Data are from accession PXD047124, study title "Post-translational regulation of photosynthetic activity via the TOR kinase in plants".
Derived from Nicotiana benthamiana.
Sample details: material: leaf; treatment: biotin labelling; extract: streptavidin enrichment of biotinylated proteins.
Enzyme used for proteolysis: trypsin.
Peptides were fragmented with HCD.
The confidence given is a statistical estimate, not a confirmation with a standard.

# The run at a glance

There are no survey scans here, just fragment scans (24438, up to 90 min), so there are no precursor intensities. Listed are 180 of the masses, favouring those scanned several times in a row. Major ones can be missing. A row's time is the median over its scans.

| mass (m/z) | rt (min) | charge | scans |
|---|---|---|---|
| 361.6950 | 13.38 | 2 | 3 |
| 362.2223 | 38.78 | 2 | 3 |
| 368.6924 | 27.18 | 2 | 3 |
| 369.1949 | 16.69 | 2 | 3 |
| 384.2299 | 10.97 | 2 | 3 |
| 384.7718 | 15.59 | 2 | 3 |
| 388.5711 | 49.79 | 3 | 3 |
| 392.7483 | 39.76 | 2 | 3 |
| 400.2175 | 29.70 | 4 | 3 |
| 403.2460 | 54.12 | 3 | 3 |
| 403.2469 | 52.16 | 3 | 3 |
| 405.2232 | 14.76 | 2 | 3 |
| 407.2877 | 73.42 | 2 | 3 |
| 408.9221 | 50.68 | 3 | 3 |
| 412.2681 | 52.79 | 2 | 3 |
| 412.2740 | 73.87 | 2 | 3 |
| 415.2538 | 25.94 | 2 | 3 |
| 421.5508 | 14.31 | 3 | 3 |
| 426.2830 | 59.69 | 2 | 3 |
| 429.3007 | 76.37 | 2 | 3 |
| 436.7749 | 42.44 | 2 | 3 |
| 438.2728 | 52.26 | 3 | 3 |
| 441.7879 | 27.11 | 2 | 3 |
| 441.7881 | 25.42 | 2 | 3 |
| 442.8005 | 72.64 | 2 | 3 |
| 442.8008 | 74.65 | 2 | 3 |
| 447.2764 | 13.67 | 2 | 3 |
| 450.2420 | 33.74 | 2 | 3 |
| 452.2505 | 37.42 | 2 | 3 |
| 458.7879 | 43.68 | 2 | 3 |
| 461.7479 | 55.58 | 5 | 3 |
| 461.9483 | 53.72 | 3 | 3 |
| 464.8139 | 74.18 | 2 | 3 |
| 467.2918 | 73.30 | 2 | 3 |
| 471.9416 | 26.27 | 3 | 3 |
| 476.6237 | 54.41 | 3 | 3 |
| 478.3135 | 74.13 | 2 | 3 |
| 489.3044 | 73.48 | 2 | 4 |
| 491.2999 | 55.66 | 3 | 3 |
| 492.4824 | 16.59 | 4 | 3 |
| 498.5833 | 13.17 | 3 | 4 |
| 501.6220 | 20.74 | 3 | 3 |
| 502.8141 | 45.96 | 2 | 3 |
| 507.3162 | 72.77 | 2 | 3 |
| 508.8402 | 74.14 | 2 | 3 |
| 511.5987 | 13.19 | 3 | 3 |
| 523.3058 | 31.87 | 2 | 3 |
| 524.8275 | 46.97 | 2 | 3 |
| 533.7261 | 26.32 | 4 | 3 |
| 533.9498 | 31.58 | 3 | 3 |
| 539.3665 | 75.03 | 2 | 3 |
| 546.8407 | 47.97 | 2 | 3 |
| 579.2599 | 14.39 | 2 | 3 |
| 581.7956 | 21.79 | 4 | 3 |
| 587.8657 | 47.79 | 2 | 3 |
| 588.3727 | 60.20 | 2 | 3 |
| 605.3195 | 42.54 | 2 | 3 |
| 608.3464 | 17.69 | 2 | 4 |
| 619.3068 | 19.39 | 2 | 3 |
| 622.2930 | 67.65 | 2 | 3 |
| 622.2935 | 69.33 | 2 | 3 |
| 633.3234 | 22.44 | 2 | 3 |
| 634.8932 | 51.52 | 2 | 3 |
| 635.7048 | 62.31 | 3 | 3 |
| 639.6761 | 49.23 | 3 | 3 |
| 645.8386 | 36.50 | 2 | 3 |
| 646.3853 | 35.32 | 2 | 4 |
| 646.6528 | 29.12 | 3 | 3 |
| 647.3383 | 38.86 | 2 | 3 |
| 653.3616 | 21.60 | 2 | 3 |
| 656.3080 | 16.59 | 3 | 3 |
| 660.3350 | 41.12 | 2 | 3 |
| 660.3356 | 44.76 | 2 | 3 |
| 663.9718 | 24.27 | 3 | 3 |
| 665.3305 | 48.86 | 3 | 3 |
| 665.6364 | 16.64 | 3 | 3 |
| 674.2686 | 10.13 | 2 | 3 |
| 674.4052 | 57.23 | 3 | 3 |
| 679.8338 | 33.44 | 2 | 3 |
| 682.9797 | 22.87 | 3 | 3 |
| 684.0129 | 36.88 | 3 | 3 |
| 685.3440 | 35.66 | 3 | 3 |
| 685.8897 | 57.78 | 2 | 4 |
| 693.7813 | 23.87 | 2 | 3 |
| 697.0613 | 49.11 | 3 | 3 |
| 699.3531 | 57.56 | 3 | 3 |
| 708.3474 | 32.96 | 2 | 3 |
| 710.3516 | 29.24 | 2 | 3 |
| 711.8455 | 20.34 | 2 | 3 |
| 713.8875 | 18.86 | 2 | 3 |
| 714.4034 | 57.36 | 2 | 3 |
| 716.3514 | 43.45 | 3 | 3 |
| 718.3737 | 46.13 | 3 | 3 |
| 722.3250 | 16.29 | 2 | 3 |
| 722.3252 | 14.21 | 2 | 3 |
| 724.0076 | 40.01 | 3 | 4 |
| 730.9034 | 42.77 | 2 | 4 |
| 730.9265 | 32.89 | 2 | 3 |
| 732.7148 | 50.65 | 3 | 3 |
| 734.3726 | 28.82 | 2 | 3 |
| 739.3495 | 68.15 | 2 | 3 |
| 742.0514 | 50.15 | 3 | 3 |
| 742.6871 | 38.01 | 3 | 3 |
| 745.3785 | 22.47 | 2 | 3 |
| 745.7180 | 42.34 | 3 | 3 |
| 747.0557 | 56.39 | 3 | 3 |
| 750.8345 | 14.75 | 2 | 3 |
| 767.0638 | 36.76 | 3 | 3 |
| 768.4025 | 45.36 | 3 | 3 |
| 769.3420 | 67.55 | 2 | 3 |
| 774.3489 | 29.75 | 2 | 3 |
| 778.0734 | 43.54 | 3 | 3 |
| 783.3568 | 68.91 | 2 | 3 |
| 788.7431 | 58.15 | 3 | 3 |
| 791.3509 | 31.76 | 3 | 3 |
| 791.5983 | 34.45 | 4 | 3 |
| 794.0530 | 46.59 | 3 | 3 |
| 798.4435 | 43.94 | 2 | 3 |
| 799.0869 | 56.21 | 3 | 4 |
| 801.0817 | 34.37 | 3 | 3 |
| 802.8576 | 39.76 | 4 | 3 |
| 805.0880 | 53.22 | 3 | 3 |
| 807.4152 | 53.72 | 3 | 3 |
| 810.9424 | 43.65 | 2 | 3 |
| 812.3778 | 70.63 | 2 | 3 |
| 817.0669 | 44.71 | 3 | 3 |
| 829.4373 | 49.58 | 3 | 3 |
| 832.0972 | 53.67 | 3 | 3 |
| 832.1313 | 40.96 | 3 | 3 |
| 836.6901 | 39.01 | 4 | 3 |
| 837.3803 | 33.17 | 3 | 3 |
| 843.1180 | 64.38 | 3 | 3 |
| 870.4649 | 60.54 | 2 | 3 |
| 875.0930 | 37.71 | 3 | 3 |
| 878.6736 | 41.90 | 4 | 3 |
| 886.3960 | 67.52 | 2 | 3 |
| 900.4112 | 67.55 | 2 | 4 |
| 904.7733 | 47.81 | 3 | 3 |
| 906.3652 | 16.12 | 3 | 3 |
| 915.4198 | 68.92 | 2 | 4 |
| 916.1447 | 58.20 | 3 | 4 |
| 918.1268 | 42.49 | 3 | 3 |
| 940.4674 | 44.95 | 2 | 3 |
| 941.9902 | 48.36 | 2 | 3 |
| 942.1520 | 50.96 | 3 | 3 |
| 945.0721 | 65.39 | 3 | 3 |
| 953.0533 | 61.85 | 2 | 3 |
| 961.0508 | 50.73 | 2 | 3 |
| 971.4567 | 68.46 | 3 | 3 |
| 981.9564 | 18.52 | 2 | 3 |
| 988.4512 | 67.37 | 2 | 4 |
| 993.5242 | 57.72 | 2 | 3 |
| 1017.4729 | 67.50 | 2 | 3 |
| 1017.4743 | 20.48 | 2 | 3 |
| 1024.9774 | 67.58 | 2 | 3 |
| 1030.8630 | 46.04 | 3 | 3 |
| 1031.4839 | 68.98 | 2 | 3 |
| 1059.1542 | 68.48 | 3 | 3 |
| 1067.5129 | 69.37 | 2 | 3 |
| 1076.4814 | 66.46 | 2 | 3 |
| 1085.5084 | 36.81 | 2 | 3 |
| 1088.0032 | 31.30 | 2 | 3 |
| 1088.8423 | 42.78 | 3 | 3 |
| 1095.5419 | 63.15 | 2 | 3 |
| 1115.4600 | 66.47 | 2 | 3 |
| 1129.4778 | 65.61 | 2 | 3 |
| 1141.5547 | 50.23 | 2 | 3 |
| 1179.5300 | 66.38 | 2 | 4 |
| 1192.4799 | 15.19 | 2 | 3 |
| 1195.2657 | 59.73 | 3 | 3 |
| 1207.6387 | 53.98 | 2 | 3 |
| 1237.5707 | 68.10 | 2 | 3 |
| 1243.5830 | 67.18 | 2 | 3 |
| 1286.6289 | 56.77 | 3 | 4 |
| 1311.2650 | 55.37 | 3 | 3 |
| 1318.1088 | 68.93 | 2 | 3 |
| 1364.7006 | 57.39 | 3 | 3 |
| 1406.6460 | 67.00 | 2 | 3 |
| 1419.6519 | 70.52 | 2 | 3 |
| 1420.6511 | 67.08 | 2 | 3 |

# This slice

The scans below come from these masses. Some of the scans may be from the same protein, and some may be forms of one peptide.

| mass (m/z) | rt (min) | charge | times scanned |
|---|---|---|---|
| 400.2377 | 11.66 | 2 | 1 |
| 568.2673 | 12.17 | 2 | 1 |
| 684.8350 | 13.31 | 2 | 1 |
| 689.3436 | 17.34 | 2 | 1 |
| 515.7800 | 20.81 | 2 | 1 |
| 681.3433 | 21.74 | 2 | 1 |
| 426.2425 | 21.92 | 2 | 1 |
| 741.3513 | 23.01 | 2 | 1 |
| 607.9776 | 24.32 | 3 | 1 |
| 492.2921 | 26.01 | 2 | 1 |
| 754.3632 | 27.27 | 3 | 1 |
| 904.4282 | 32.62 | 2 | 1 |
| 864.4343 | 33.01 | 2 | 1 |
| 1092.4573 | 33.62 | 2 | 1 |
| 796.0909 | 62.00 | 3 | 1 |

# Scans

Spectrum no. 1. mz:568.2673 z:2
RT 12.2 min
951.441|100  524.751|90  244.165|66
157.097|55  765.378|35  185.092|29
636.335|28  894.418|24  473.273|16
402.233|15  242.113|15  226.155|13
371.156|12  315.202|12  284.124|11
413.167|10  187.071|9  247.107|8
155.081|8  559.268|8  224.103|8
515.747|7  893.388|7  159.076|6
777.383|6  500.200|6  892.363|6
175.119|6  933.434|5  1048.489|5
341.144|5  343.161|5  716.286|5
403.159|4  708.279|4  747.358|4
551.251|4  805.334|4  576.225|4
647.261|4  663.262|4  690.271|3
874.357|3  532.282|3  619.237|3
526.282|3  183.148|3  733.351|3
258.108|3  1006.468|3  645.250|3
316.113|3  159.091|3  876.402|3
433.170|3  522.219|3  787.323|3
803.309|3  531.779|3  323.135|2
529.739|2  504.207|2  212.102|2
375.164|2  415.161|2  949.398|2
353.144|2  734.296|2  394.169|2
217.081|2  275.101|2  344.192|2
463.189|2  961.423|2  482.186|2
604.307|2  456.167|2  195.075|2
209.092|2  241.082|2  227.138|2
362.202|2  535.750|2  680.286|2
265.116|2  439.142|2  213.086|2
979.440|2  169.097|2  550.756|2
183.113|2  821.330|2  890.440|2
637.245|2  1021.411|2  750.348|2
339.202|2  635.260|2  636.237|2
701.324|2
Possible peptides:
1) SPGEEYASAPK | 99%
Annotated peaks:
m/z 244.17: y2
m/z 315.20: y3
m/z 402.23: y4
m/z 473.27: y5
m/z 636.34: y6
m/z 765.38: y7
m/z 894.42: y8
m/z 951.44: y9
m/z 1048.49: y10
m/z 524.75: y10(2+)
m/z 185.09: b2
m/z 242.11: b3
m/z 371.16: b4
m/z 500.20: b5
m/z 663.26: b6
m/z 734.30: b7
m/z 821.33: b8
m/z 892.36: b9
m/z 226.16: y2-H2O
m/z 227.14: y2-NH3
m/z 876.40: y8-H2O
m/z 933.43: y9-H2O
m/z 515.75: y10-H2O(2+)
m/z 224.10: b3-H2O
m/z 353.14: b4-H2O
m/z 482.19: b5-H2O
m/z 645.25: b6-H2O
m/z 716.29: b7-H2O
m/z 874.36: b9-H2O
m/z 157.10: a2
m/z 343.16: a4
m/z 155.08: int(PG)
m/z 159.08: int(AS)
m/z 169.10: int(AP)
m/z 187.07: int(GE)
m/z 284.12: int(PGE)
m/z 316.11: int(GEE)
m/z 413.17: int(PGEE)
m/z 576.23: int(PGEEY)

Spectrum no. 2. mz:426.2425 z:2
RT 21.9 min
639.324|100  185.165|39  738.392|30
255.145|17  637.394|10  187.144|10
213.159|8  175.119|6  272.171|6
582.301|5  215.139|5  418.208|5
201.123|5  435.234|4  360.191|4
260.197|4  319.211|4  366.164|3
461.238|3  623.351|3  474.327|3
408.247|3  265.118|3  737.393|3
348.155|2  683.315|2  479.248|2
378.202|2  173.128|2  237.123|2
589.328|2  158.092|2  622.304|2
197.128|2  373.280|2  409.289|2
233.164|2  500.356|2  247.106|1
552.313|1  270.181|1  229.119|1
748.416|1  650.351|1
Possible peptides:
1) IVGFYPR | 99%
Annotated peaks:
m/z 175.12: y1
m/z 272.17: y2
m/z 435.23: y3
m/z 582.30: y4
m/z 639.32: y5
m/z 738.39: y6
m/z 213.16: b2
m/z 270.18: b3
m/z 158.09: y1-NH3
m/z 255.15: y2-NH3
m/z 418.21: y3-NH3
m/z 185.17: a2
Probably mixed in: ITYTLIK/2 at m/z 426.27, with b2 215.14, y2 260.20, y3 373.28, b3 378.20, y4 474.33, b4 479.25, y5 637.39

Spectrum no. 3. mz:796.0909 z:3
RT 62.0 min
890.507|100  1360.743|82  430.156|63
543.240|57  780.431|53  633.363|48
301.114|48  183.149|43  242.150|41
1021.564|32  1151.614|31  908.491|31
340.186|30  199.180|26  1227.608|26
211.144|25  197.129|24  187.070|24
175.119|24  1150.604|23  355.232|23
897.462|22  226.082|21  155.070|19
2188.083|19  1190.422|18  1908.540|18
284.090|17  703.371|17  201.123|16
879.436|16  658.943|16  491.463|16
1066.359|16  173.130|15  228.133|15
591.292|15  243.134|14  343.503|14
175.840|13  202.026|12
Possible peptides:
1) [Acetyl]-SNGELLQIEPIELQFPFELK | 99%
Annotated peaks:
m/z 633.36: y5
m/z 780.43: y6
m/z 908.49: y7
m/z 1021.56: y8
m/z 1150.60: y9
m/z 1360.74: y11
m/z 301.11: b3
m/z 430.16: b4
m/z 543.24: b5
m/z 897.46: b8
m/z 226.08: b2-H2O
m/z 284.09: b3-NH3
m/z 183.15: int(PI-CO)
m/z 187.07: int(GE)
m/z 211.14: int(PI)
m/z 242.15: int(LQ)
m/z 243.13: int(EL)
m/z 340.19: int(IEP)
m/z 355.23: int(LLQ)
m/z 1151.61: y9 iso1

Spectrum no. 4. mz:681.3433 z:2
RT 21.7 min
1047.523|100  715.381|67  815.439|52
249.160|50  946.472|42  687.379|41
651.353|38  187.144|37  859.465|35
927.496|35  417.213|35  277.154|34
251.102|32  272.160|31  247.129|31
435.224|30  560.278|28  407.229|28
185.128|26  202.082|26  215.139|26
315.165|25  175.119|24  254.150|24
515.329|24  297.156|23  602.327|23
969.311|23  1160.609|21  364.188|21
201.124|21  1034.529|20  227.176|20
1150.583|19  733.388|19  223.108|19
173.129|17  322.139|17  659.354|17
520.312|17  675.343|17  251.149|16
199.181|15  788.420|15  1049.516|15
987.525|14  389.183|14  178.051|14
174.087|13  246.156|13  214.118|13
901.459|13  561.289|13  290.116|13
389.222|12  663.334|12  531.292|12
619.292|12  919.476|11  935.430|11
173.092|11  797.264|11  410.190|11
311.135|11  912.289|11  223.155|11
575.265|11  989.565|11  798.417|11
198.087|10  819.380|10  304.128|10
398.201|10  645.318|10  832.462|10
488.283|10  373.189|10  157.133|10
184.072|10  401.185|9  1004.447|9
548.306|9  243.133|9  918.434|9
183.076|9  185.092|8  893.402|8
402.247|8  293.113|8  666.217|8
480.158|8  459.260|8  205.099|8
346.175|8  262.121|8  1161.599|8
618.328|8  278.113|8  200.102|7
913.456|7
Possible peptides:
1) NSITMQGDIGVAR | 99%
Annotated peaks:
m/z 175.12: y1
m/z 246.16: y2
m/z 402.25: y4
m/z 515.33: y5
m/z 687.38: y7
m/z 815.44: y8
m/z 946.47: y9
m/z 1047.52: y10
m/z 1160.61: y11
m/z 202.08: b2
m/z 315.17: b3
m/z 798.42: y8-NH3
m/z 184.07: b2-H2O
m/z 297.16: b3-H2O
m/z 398.20: b4-H2O
m/z 174.09: a2

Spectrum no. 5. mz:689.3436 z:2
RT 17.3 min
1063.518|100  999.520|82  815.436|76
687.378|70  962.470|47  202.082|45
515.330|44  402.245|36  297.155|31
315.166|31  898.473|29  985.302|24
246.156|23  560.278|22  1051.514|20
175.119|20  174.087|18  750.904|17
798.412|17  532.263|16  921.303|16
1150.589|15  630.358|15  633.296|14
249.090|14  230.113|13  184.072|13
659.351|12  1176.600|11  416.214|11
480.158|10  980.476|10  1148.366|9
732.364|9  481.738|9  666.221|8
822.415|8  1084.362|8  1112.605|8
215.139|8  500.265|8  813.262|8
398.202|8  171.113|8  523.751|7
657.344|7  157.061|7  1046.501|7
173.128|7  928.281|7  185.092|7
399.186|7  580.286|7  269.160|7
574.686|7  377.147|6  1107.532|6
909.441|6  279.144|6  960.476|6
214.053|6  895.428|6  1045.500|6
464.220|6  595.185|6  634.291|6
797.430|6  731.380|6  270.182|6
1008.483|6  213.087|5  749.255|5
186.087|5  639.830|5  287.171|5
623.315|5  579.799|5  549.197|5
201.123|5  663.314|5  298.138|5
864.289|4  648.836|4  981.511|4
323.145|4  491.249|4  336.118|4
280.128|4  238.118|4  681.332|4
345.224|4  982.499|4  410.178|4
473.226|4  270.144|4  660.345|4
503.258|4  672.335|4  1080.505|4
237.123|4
Compared with scan 4, the neutral mass is about 16.00 Da heavier. Recurring here: scan 4's b2, b3, y1, y2, y4, y5, y7 and y8. Moved by the same mass: scan 4's y9 to 962.47, y10 to 1063.52, y11 to 1176.60.
Possible peptides:
1) NSITM[Oxidation]QGDIGVAR | 99%
Annotated peaks:
m/z 175.12: y1
m/z 246.16: y2
m/z 345.22: y3
m/z 402.25: y4
m/z 515.33: y5
m/z 630.36: y6
m/z 687.38: y7
m/z 815.44: y8
m/z 962.47: y9
m/z 481.74: y9(2+)
m/z 1063.52: y10
m/z 532.26: y10(2+)
m/z 1176.60: y11
m/z 202.08: b2
m/z 315.17: b3
m/z 416.21: b4
m/z 797.43: y8-H2O
m/z 798.41: y8-NH3
m/z 898.47: y9-CH4SO
m/z 473.23: y9-NH3(2+)
m/z 999.52: y10-CH4SO
m/z 1045.50: y10-H2O
m/z 1046.50: y10-NH3
m/z 500.27: y10-CH4SO(2+)
m/z 523.75: y10-NH3(2+)
m/z 1112.61: y11-CH4SO
m/z 579.80: y11-H2O(2+)
m/z 623.32: y12-H2O(2+)
m/z 184.07: b2-H2O
m/z 297.16: b3-H2O
m/z 298.14: b3-NH3
m/z 398.20: b4-H2O
m/z 399.19: b4-NH3
m/z 174.09: a2
m/z 287.17: a3
m/z 657.34: precursor-CH4SO(2+)
m/z 171.11: int(IG)
m/z 173.13: int(SI-CO)
m/z 186.09: int(QG)
m/z 201.12: int(SI)
m/z 215.14: int(IT)
m/z 249.09: int(TM[Oxidation])
m/z 270.18: int(IGV)
m/z 377.15: int(TM[Oxidation]Q)

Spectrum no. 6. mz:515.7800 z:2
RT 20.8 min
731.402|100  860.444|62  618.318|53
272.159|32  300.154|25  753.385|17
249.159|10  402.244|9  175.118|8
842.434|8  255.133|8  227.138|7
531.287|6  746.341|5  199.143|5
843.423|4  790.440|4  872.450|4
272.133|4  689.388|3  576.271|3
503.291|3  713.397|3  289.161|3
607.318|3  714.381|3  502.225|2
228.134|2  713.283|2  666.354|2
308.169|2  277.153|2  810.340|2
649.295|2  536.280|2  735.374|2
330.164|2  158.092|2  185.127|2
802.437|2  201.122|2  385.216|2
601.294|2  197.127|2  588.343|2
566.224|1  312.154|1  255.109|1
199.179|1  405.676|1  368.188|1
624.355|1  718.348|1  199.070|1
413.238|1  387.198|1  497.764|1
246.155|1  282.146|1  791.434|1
Possible peptides:
1) GIELISENR | 90%
Annotated peaks:
m/z 175.12: y1
m/z 289.16: y2
m/z 618.32: y5
m/z 731.40: y6
m/z 860.44: y7
m/z 300.15: b3
m/z 413.24: b4
m/z 158.09: y1-NH3
m/z 272.13: y2-NH3
m/z 601.29: y5-NH3
m/z 713.40: y6-H2O
m/z 714.38: y6-NH3
m/z 842.43: y7-H2O
m/z 843.42: y7-NH3
m/z 282.15: b3-H2O
m/z 272.16: a3
m/z 201.12: int(IS)
m/z 312.15: int(ISE-H2O)
m/z 330.16: int(ISE)

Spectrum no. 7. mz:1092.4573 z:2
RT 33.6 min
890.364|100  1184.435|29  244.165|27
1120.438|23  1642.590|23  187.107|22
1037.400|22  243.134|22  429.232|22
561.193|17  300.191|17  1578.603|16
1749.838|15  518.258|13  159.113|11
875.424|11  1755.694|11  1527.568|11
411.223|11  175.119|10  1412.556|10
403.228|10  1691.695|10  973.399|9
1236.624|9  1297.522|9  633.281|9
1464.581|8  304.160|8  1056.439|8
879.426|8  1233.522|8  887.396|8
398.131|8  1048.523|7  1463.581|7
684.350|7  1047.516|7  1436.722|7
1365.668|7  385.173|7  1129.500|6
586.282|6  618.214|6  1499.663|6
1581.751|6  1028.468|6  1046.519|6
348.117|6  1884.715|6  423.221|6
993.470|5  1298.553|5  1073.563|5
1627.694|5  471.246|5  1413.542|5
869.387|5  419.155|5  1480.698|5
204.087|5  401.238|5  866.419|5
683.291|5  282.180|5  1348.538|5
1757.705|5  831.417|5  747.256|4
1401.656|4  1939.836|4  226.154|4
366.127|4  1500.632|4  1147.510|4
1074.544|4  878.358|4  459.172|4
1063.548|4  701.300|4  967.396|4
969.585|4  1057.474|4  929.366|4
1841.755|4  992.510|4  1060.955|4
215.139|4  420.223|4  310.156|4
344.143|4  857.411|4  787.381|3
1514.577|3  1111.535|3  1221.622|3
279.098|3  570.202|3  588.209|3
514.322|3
Possible peptides:
1) SVLELDDDIM[Oxidation]M[Oxidation]PC[Carbamidomethyl]DDVER | 99%
Annotated peaks:
m/z 175.12: y1
m/z 304.16: y2
m/z 403.23: y3
m/z 518.26: y4
m/z 633.28: y5
m/z 890.36: y7
m/z 1037.40: y8
m/z 1184.44: y9
m/z 1297.52: y10
m/z 1412.56: y11
m/z 1527.57: y12
m/z 1642.59: y13
m/z 1755.69: y14
m/z 1884.72: y15
m/z 187.11: b2
m/z 300.19: b3
m/z 429.23: b4
m/z 887.40: b8
m/z 1147.51: b10
m/z 973.40: y8-CH4SO
m/z 1120.44: y9-CH4SO
m/z 1233.52: y10-CH4SO
m/z 1348.54: y11-CH4SO
m/z 1463.58: y12-CH4SO
m/z 1578.60: y13-CH4SO
m/z 282.18: b3-H2O
m/z 411.22: b4-H2O
m/z 869.39: b8-H2O
m/z 1129.50: b10-H2O
m/z 159.11: a2
m/z 401.24: a4
m/z 215.14: int(LE-CO)
m/z 243.13: int(LE)
m/z 344.14: int(LDD)
m/z 459.17: int(LDDD)
m/z 471.25: int(LELD)
m/z 1464.58: y12-CH4SO iso1

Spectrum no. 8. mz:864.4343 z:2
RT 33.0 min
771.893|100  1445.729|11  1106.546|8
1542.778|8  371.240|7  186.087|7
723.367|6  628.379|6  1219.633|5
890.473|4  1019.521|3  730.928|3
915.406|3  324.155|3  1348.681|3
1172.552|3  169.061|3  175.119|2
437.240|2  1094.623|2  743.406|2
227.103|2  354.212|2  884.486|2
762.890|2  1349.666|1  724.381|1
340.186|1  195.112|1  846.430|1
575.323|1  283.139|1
Possible peptides:
1) GQPPELSEFDSAVPVR | 99%
Annotated peaks:
m/z 175.12: y1
m/z 371.24: y3
m/z 628.38: y6
m/z 743.41: y7
m/z 890.47: y8
m/z 1019.52: y9
m/z 1106.55: y10
m/z 1219.63: y11
m/z 1348.68: y12
m/z 1445.73: y13
m/z 723.37: y13(2+)
m/z 1542.78: y14
m/z 771.89: y14(2+)
m/z 186.09: b2
m/z 283.14: b3
m/z 354.21: y3-NH3
m/z 762.89: y14-H2O(2+)
m/z 169.06: b2-NH3
m/z 195.11: int(PP)
m/z 227.10: int(PE)
m/z 324.16: int(PPE)
m/z 340.19: int(PEL)
m/z 437.24: int(PPEL)

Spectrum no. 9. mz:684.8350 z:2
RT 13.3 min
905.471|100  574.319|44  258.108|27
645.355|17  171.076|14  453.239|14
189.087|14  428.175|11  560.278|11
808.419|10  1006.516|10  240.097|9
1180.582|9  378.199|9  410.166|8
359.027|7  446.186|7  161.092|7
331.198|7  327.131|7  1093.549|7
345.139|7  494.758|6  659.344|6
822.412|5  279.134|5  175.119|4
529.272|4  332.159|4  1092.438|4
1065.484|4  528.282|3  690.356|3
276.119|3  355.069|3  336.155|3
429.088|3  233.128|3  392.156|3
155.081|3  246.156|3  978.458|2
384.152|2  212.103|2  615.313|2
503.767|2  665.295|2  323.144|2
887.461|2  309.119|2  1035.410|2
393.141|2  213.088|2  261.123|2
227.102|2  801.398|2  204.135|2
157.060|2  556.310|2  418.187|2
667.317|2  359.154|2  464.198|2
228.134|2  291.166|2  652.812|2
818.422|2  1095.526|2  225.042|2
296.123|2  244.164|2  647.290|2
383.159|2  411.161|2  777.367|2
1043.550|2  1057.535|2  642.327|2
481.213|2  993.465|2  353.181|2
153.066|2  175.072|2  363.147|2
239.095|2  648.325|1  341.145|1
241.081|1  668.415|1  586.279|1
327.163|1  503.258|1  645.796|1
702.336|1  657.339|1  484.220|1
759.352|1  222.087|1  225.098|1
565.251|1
Possible peptides:
1) STSSTPYAPVSSGK | 99%
Annotated peaks:
m/z 204.14: y2
m/z 291.17: y3
m/z 378.20: y4
m/z 574.32: y6
m/z 645.36: y7
m/z 808.42: y8
m/z 905.47: y9
m/z 453.24: y9(2+)
m/z 1006.52: y10
m/z 503.77: y10(2+)
m/z 1093.55: y11
m/z 1180.58: y12
m/z 189.09: b2
m/z 276.12: b3
m/z 363.15: b4
m/z 464.20: b5
m/z 556.31: y6-H2O
m/z 887.46: y9-H2O
m/z 494.76: y10-H2O(2+)
m/z 171.08: b2-H2O
m/z 258.11: b3-H2O
m/z 345.14: b4-H2O
m/z 446.19: b5-H2O
m/z 161.09: a2
m/z 157.06: int(SS-H2O)
m/z 175.07: int(SS)
m/z 233.13: int(PY-CO)
m/z 261.12: int(PY)
m/z 332.16: int(PYA)
m/z 528.28: int(PYAPV)
m/z 615.31: int(PYAPVS)

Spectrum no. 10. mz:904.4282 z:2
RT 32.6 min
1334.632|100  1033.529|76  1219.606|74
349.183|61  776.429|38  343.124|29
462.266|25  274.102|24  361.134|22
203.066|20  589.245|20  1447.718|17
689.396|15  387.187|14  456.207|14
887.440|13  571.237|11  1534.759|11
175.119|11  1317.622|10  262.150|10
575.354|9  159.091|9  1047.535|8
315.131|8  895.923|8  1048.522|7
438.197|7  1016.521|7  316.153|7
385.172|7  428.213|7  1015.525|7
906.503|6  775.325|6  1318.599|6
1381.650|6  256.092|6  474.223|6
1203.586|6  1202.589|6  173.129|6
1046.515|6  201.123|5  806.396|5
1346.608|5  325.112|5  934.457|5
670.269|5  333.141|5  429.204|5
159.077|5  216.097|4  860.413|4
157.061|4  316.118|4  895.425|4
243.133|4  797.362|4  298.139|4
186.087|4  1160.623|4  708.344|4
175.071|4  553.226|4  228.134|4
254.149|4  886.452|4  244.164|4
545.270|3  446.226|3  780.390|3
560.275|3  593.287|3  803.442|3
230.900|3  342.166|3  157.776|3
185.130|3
Possible peptides:
1) SDASLDWEQSNLISSR | 99%
Annotated peaks:
m/z 175.12: y1
m/z 262.15: y2
m/z 349.18: y3
m/z 462.27: y4
m/z 575.35: y5
m/z 689.40: y6
m/z 776.43: y7
m/z 1033.53: y9
m/z 1219.61: y10
m/z 1334.63: y11
m/z 1447.72: y12
m/z 1534.76: y13
m/z 203.07: b2
m/z 274.10: b3
m/z 361.13: b4
m/z 474.22: b5
m/z 589.25: b6
m/z 775.33: b7
m/z 1015.53: y9-H2O
m/z 1202.59: y10-NH3
m/z 1317.62: y11-NH3
m/z 256.09: b3-H2O
m/z 343.12: b4-H2O
m/z 456.21: b5-H2O
m/z 571.24: b6-H2O
m/z 175.07: a2
m/z 333.14: a4
m/z 446.23: a5
m/z 895.43: precursor-H2O(2+)
m/z 895.92: precursor-NH3(2+)
m/z 159.08: int(AS)
m/z 173.13: int(SL-CO)
m/z 201.12: int(SL)
m/z 216.10: int(QS)
m/z 228.13: int(NL)
m/z 298.14: int(SLD-H2O)
m/z 316.15: int(SLD)
m/z 387.19: int(DASL)
m/z 159.09: imm(W)
m/z 1016.52: y9-H2O iso1
m/z 1203.59: y10-NH3 iso1

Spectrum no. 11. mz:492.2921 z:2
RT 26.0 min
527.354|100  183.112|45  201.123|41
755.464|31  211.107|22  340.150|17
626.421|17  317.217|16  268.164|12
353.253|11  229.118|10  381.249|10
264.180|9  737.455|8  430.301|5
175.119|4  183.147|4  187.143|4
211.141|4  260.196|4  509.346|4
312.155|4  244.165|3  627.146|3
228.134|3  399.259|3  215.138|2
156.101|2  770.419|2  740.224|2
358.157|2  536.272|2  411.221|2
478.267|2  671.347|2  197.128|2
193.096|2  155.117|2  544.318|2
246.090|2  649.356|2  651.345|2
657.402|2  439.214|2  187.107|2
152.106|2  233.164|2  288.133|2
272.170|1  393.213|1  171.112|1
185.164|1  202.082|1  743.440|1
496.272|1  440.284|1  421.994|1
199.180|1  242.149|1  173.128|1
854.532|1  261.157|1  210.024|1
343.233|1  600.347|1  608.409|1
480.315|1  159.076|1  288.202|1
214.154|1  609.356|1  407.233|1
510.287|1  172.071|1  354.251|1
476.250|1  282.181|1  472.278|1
Possible peptides:
1) EVEVPLGLK | 99%
Annotated peaks:
m/z 260.20: y2
m/z 317.22: y3
m/z 430.30: y4
m/z 527.35: y5
m/z 264.18: y5(2+)
m/z 626.42: y6
m/z 755.46: y7
m/z 854.53: y8
m/z 229.12: b2
m/z 358.16: b3
m/z 737.46: y7-H2O
m/z 211.11: b2-H2O
m/z 340.15: b3-H2O
m/z 439.21: b4-H2O
m/z 536.27: b5-H2O
m/z 649.36: b6-H2O
m/z 201.12: a2
m/z 171.11: int(LG)
m/z 197.13: int(VP)
m/z 268.16: int(PLG)
m/z 381.25: int(PLGL)

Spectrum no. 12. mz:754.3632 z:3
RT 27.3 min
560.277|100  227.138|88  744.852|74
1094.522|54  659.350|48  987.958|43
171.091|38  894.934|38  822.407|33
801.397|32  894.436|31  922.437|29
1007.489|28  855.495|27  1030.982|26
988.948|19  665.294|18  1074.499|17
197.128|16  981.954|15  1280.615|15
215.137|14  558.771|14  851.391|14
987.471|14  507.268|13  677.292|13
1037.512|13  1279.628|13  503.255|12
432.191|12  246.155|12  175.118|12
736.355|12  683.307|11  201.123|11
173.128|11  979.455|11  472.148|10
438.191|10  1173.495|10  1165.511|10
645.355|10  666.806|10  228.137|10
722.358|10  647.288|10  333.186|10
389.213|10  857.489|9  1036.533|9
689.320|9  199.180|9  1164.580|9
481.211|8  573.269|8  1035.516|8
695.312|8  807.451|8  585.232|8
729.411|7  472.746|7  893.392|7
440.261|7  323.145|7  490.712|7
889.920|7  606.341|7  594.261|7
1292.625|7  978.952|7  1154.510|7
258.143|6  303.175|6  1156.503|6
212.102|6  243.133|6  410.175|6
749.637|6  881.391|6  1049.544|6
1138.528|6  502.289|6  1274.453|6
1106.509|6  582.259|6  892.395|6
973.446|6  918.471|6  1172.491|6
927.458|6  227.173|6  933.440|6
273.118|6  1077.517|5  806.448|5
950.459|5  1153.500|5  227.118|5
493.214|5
Possible peptides:
1) LSSGEWIGVTDGDRVPSGDASR | 99%
Annotated peaks:
m/z 175.12: y1
m/z 333.19: y3
m/z 689.32: y7
m/z 472.75: y9(2+)
m/z 558.77: y11(2+)
m/z 666.81: y13(2+)
m/z 744.85: y15(2+)
m/z 801.40: y16(2+)
m/z 894.44: y17(2+)
m/z 987.47: y19(2+)
m/z 1030.98: y20(2+)
m/z 1074.50: y21(2+)
m/z 201.12: b2
m/z 927.46: y9-NH3
m/z 978.95: y19-NH3(2+)
m/z 173.13: a2
m/z 258.14: int(GVT)
m/z 440.26: int(RVPS)
m/z 894.93: y17(2+) iso1
m/z 979.46: y19-NH3(2+) iso1

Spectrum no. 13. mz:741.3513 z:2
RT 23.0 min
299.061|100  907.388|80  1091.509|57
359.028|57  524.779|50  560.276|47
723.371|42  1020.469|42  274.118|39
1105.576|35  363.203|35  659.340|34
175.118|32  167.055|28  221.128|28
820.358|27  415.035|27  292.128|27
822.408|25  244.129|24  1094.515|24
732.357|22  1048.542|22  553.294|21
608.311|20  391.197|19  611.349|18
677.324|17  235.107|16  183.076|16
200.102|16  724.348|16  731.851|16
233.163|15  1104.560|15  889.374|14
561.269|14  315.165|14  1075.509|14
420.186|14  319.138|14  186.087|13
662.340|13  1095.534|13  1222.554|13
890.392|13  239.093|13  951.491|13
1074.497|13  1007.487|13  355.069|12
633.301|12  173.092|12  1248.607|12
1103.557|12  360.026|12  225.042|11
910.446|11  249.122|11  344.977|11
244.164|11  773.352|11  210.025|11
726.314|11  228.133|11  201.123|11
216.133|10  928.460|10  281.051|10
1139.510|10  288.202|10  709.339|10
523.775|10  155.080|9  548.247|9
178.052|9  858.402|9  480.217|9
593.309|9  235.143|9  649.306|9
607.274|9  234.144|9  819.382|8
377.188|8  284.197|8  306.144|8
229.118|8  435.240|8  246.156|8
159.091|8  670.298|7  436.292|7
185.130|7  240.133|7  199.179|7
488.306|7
Possible peptides:
1) FSGVAISGNTQTHY | 99%
Annotated peaks:
m/z 319.14: y2
m/z 420.19: y3
m/z 548.25: y4
m/z 820.36: y7
m/z 907.39: y8
m/z 1020.47: y9
m/z 1091.51: y10
m/z 235.11: b2
m/z 292.13: b3
m/z 391.20: b4
m/z 662.34: b7
m/z 889.37: y8-H2O
m/z 1074.50: y10-NH3
m/z 274.12: b3-H2O
m/z 363.20: a4
m/z 732.36: precursor-H2O(2+)
m/z 228.13: int(GVA)
m/z 244.13: int(SGV)
m/z 284.20: int(VAI)
m/z 315.17: int(SGVA)
m/z 1075.51: y10-NH3 iso1

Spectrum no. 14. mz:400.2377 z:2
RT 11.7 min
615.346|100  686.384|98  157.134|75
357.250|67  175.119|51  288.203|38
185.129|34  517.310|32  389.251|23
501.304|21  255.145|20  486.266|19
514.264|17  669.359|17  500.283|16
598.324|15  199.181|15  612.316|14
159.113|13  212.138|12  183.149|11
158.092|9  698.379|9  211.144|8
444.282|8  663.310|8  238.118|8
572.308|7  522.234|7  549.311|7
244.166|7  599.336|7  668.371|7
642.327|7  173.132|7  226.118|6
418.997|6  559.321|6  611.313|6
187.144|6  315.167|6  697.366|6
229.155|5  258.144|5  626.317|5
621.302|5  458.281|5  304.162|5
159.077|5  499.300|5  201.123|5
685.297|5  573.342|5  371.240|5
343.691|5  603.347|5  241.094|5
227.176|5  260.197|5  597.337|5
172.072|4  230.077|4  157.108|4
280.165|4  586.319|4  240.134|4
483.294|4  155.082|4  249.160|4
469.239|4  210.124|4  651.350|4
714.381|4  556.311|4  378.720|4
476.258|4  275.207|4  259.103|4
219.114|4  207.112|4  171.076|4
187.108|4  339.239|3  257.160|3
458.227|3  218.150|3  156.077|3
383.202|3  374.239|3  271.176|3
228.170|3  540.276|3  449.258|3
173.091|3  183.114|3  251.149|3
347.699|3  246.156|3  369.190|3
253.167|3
Possible peptides:
1) LANGSPLK | 99%
Annotated peaks:
m/z 260.20: y2
m/z 357.25: y3
m/z 444.28: y4
m/z 501.30: y5
m/z 615.35: y6
m/z 686.38: y7
m/z 185.13: b2
m/z 540.28: b6
m/z 339.24: y3-H2O
m/z 483.29: y5-H2O
m/z 597.34: y6-H2O
m/z 598.32: y6-NH3
m/z 668.37: y7-H2O
m/z 669.36: y7-NH3
m/z 157.13: a2
m/z 271.18: a3
m/z 172.07: int(NG)
m/z 183.15: int(PL-CO)
m/z 211.14: int(PL)
m/z 241.09: int(NGS-H2O)
m/z 259.10: int(NGS)

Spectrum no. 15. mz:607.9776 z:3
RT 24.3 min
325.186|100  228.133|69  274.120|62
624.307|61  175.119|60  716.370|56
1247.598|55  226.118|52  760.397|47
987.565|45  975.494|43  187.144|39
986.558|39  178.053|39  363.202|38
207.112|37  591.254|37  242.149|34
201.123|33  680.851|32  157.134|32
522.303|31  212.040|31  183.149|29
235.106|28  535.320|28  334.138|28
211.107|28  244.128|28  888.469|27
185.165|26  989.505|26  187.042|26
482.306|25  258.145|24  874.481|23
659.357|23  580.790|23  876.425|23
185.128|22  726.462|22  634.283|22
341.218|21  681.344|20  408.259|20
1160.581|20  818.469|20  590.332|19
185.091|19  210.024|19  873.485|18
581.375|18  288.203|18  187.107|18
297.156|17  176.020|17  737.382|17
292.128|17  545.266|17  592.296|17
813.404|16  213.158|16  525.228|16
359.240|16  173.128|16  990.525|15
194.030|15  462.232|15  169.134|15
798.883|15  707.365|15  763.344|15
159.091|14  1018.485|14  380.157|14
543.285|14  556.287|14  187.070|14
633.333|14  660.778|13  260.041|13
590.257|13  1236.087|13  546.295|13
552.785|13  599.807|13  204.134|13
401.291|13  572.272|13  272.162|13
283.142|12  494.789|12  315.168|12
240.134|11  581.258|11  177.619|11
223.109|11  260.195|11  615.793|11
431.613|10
Compared with scan 13, this peptide measures about 340.22 Da heavier. Recurring here: scan 13's b2 and b3. Moved by the same mass: scan 13's y2 to 659.36 (y5 here), y3 to 760.40 (y6 here), y4 to 888.47 (y7 here), y7 to 1160.58 (y10 here), y8 to 1247.60 (y11 here).
Possible peptides:
1) FSGVAISGNTQTHYALR | 99%
Annotated peaks:
m/z 175.12: y1
m/z 288.20: y2
m/z 359.24: y3
m/z 522.30: y4
m/z 659.36: y5
m/z 760.40: y6
m/z 888.47: y7
m/z 989.51: y8
m/z 1160.58: y10
m/z 580.79: y10(2+)
m/z 1247.60: y11
m/z 624.31: y11(2+)
m/z 680.85: y12(2+)
m/z 716.37: y13(2+)
m/z 235.11: b2
m/z 292.13: b3
m/z 462.23: b5
m/z 543.29: y9-H2O(2+)
m/z 572.27: y10-NH3(2+)
m/z 615.79: y11-NH3(2+)
m/z 707.37: y13-H2O(2+)
m/z 274.12: b3-H2O
m/z 207.11: a2
m/z 226.12: int(SGV-H2O)
m/z 228.13: int(GVA)
m/z 240.13: int(ISG-H2O)
m/z 244.13: int(SGV)
m/z 258.15: int(ISG)
m/z 272.16: int(AIS)
m/z 341.22: int(GVAI)

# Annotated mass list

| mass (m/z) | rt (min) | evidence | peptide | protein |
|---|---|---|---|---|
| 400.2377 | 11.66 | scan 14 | LANGSPLK | Glucosamine inositolphosphorylceramide transferase 1 (A0A1U7X8D1) |
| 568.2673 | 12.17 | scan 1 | SPGEEYASAPK | Uncharacterized protein LOC104245678 (A0A1U7YLC2) |
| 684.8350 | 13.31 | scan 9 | STSSTPYAPVSSGK | Uncharacterized protein At3g27210 (A0A1U7YYH6) |
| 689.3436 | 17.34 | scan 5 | NSITM[Oxidation]QGDIGVAR | Glucosamine inositolphosphorylceramide transferase 1 (A0A1U7X8D1) |
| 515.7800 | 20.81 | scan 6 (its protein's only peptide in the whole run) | GIELISENR | Eukaryotic translation initiation factor 5B-like (A0A1U7Y5Z7) (rests on one peptide) |
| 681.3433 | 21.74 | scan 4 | NSITMQGDIGVAR | Glucosamine inositolphosphorylceramide transferase 1 (A0A1U7X8D1) |
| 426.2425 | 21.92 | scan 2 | IVGFYPR | Glucosamine inositolphosphorylceramide transferase 1 (A0A1U7X8D1) |
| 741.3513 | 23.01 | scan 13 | FSGVAISGNTQTHY | Glucosamine inositolphosphorylceramide transferase 1 (A0A1U7X8D1) |
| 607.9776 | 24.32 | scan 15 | FSGVAISGNTQTHYALR | Glucosamine inositolphosphorylceramide transferase 1 (A0A1U7X8D1) |
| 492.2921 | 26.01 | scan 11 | EVEVPLGLK | Glucosamine inositolphosphorylceramide transferase 1 (A0A1U7X8D1) |
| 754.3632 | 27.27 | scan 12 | LSSGEWIGVTDGDRVPSGDASR | Glucosamine inositolphosphorylceramide transferase 1 (A0A1U7X8D1) |
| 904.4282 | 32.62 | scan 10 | SDASLDWEQSNLISSR | Glucosamine inositolphosphorylceramide transferase 1 (A0A1U7X8D1) |
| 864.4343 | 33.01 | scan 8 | GQPPELSEFDSAVPVR | Glucosamine inositolphosphorylceramide transferase 1 (A0A1U7X8D1) |
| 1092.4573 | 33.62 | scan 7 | SVLELDDDIM[Oxidation]M[Oxidation]PC[Carbamidomethyl]DDVER | Glucosamine inositolphosphorylceramide transferase 1 (A0A1U7X8D1) |
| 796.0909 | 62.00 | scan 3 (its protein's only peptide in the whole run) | [Acetyl]-SNGELLQIEPIELQFPFELK | Vesicle-associated protein 1-2-like (A0A1U7VYZ5) (rests on one peptide) |

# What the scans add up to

- Scans 2, 4, 5, 7, 8, 10, 11, 12, 13, 14 and 15: 10 peptides of Glucosamine inositolphosphorylceramide transferase 1 (LOC104235131, A0A1U7X8D1, Nicotiana sylvestris). These scans cover residues 151-163, 333-341, 363-384, 427-442, 546-561, 584-601, 613-627 and 709-725 of its 755 residues.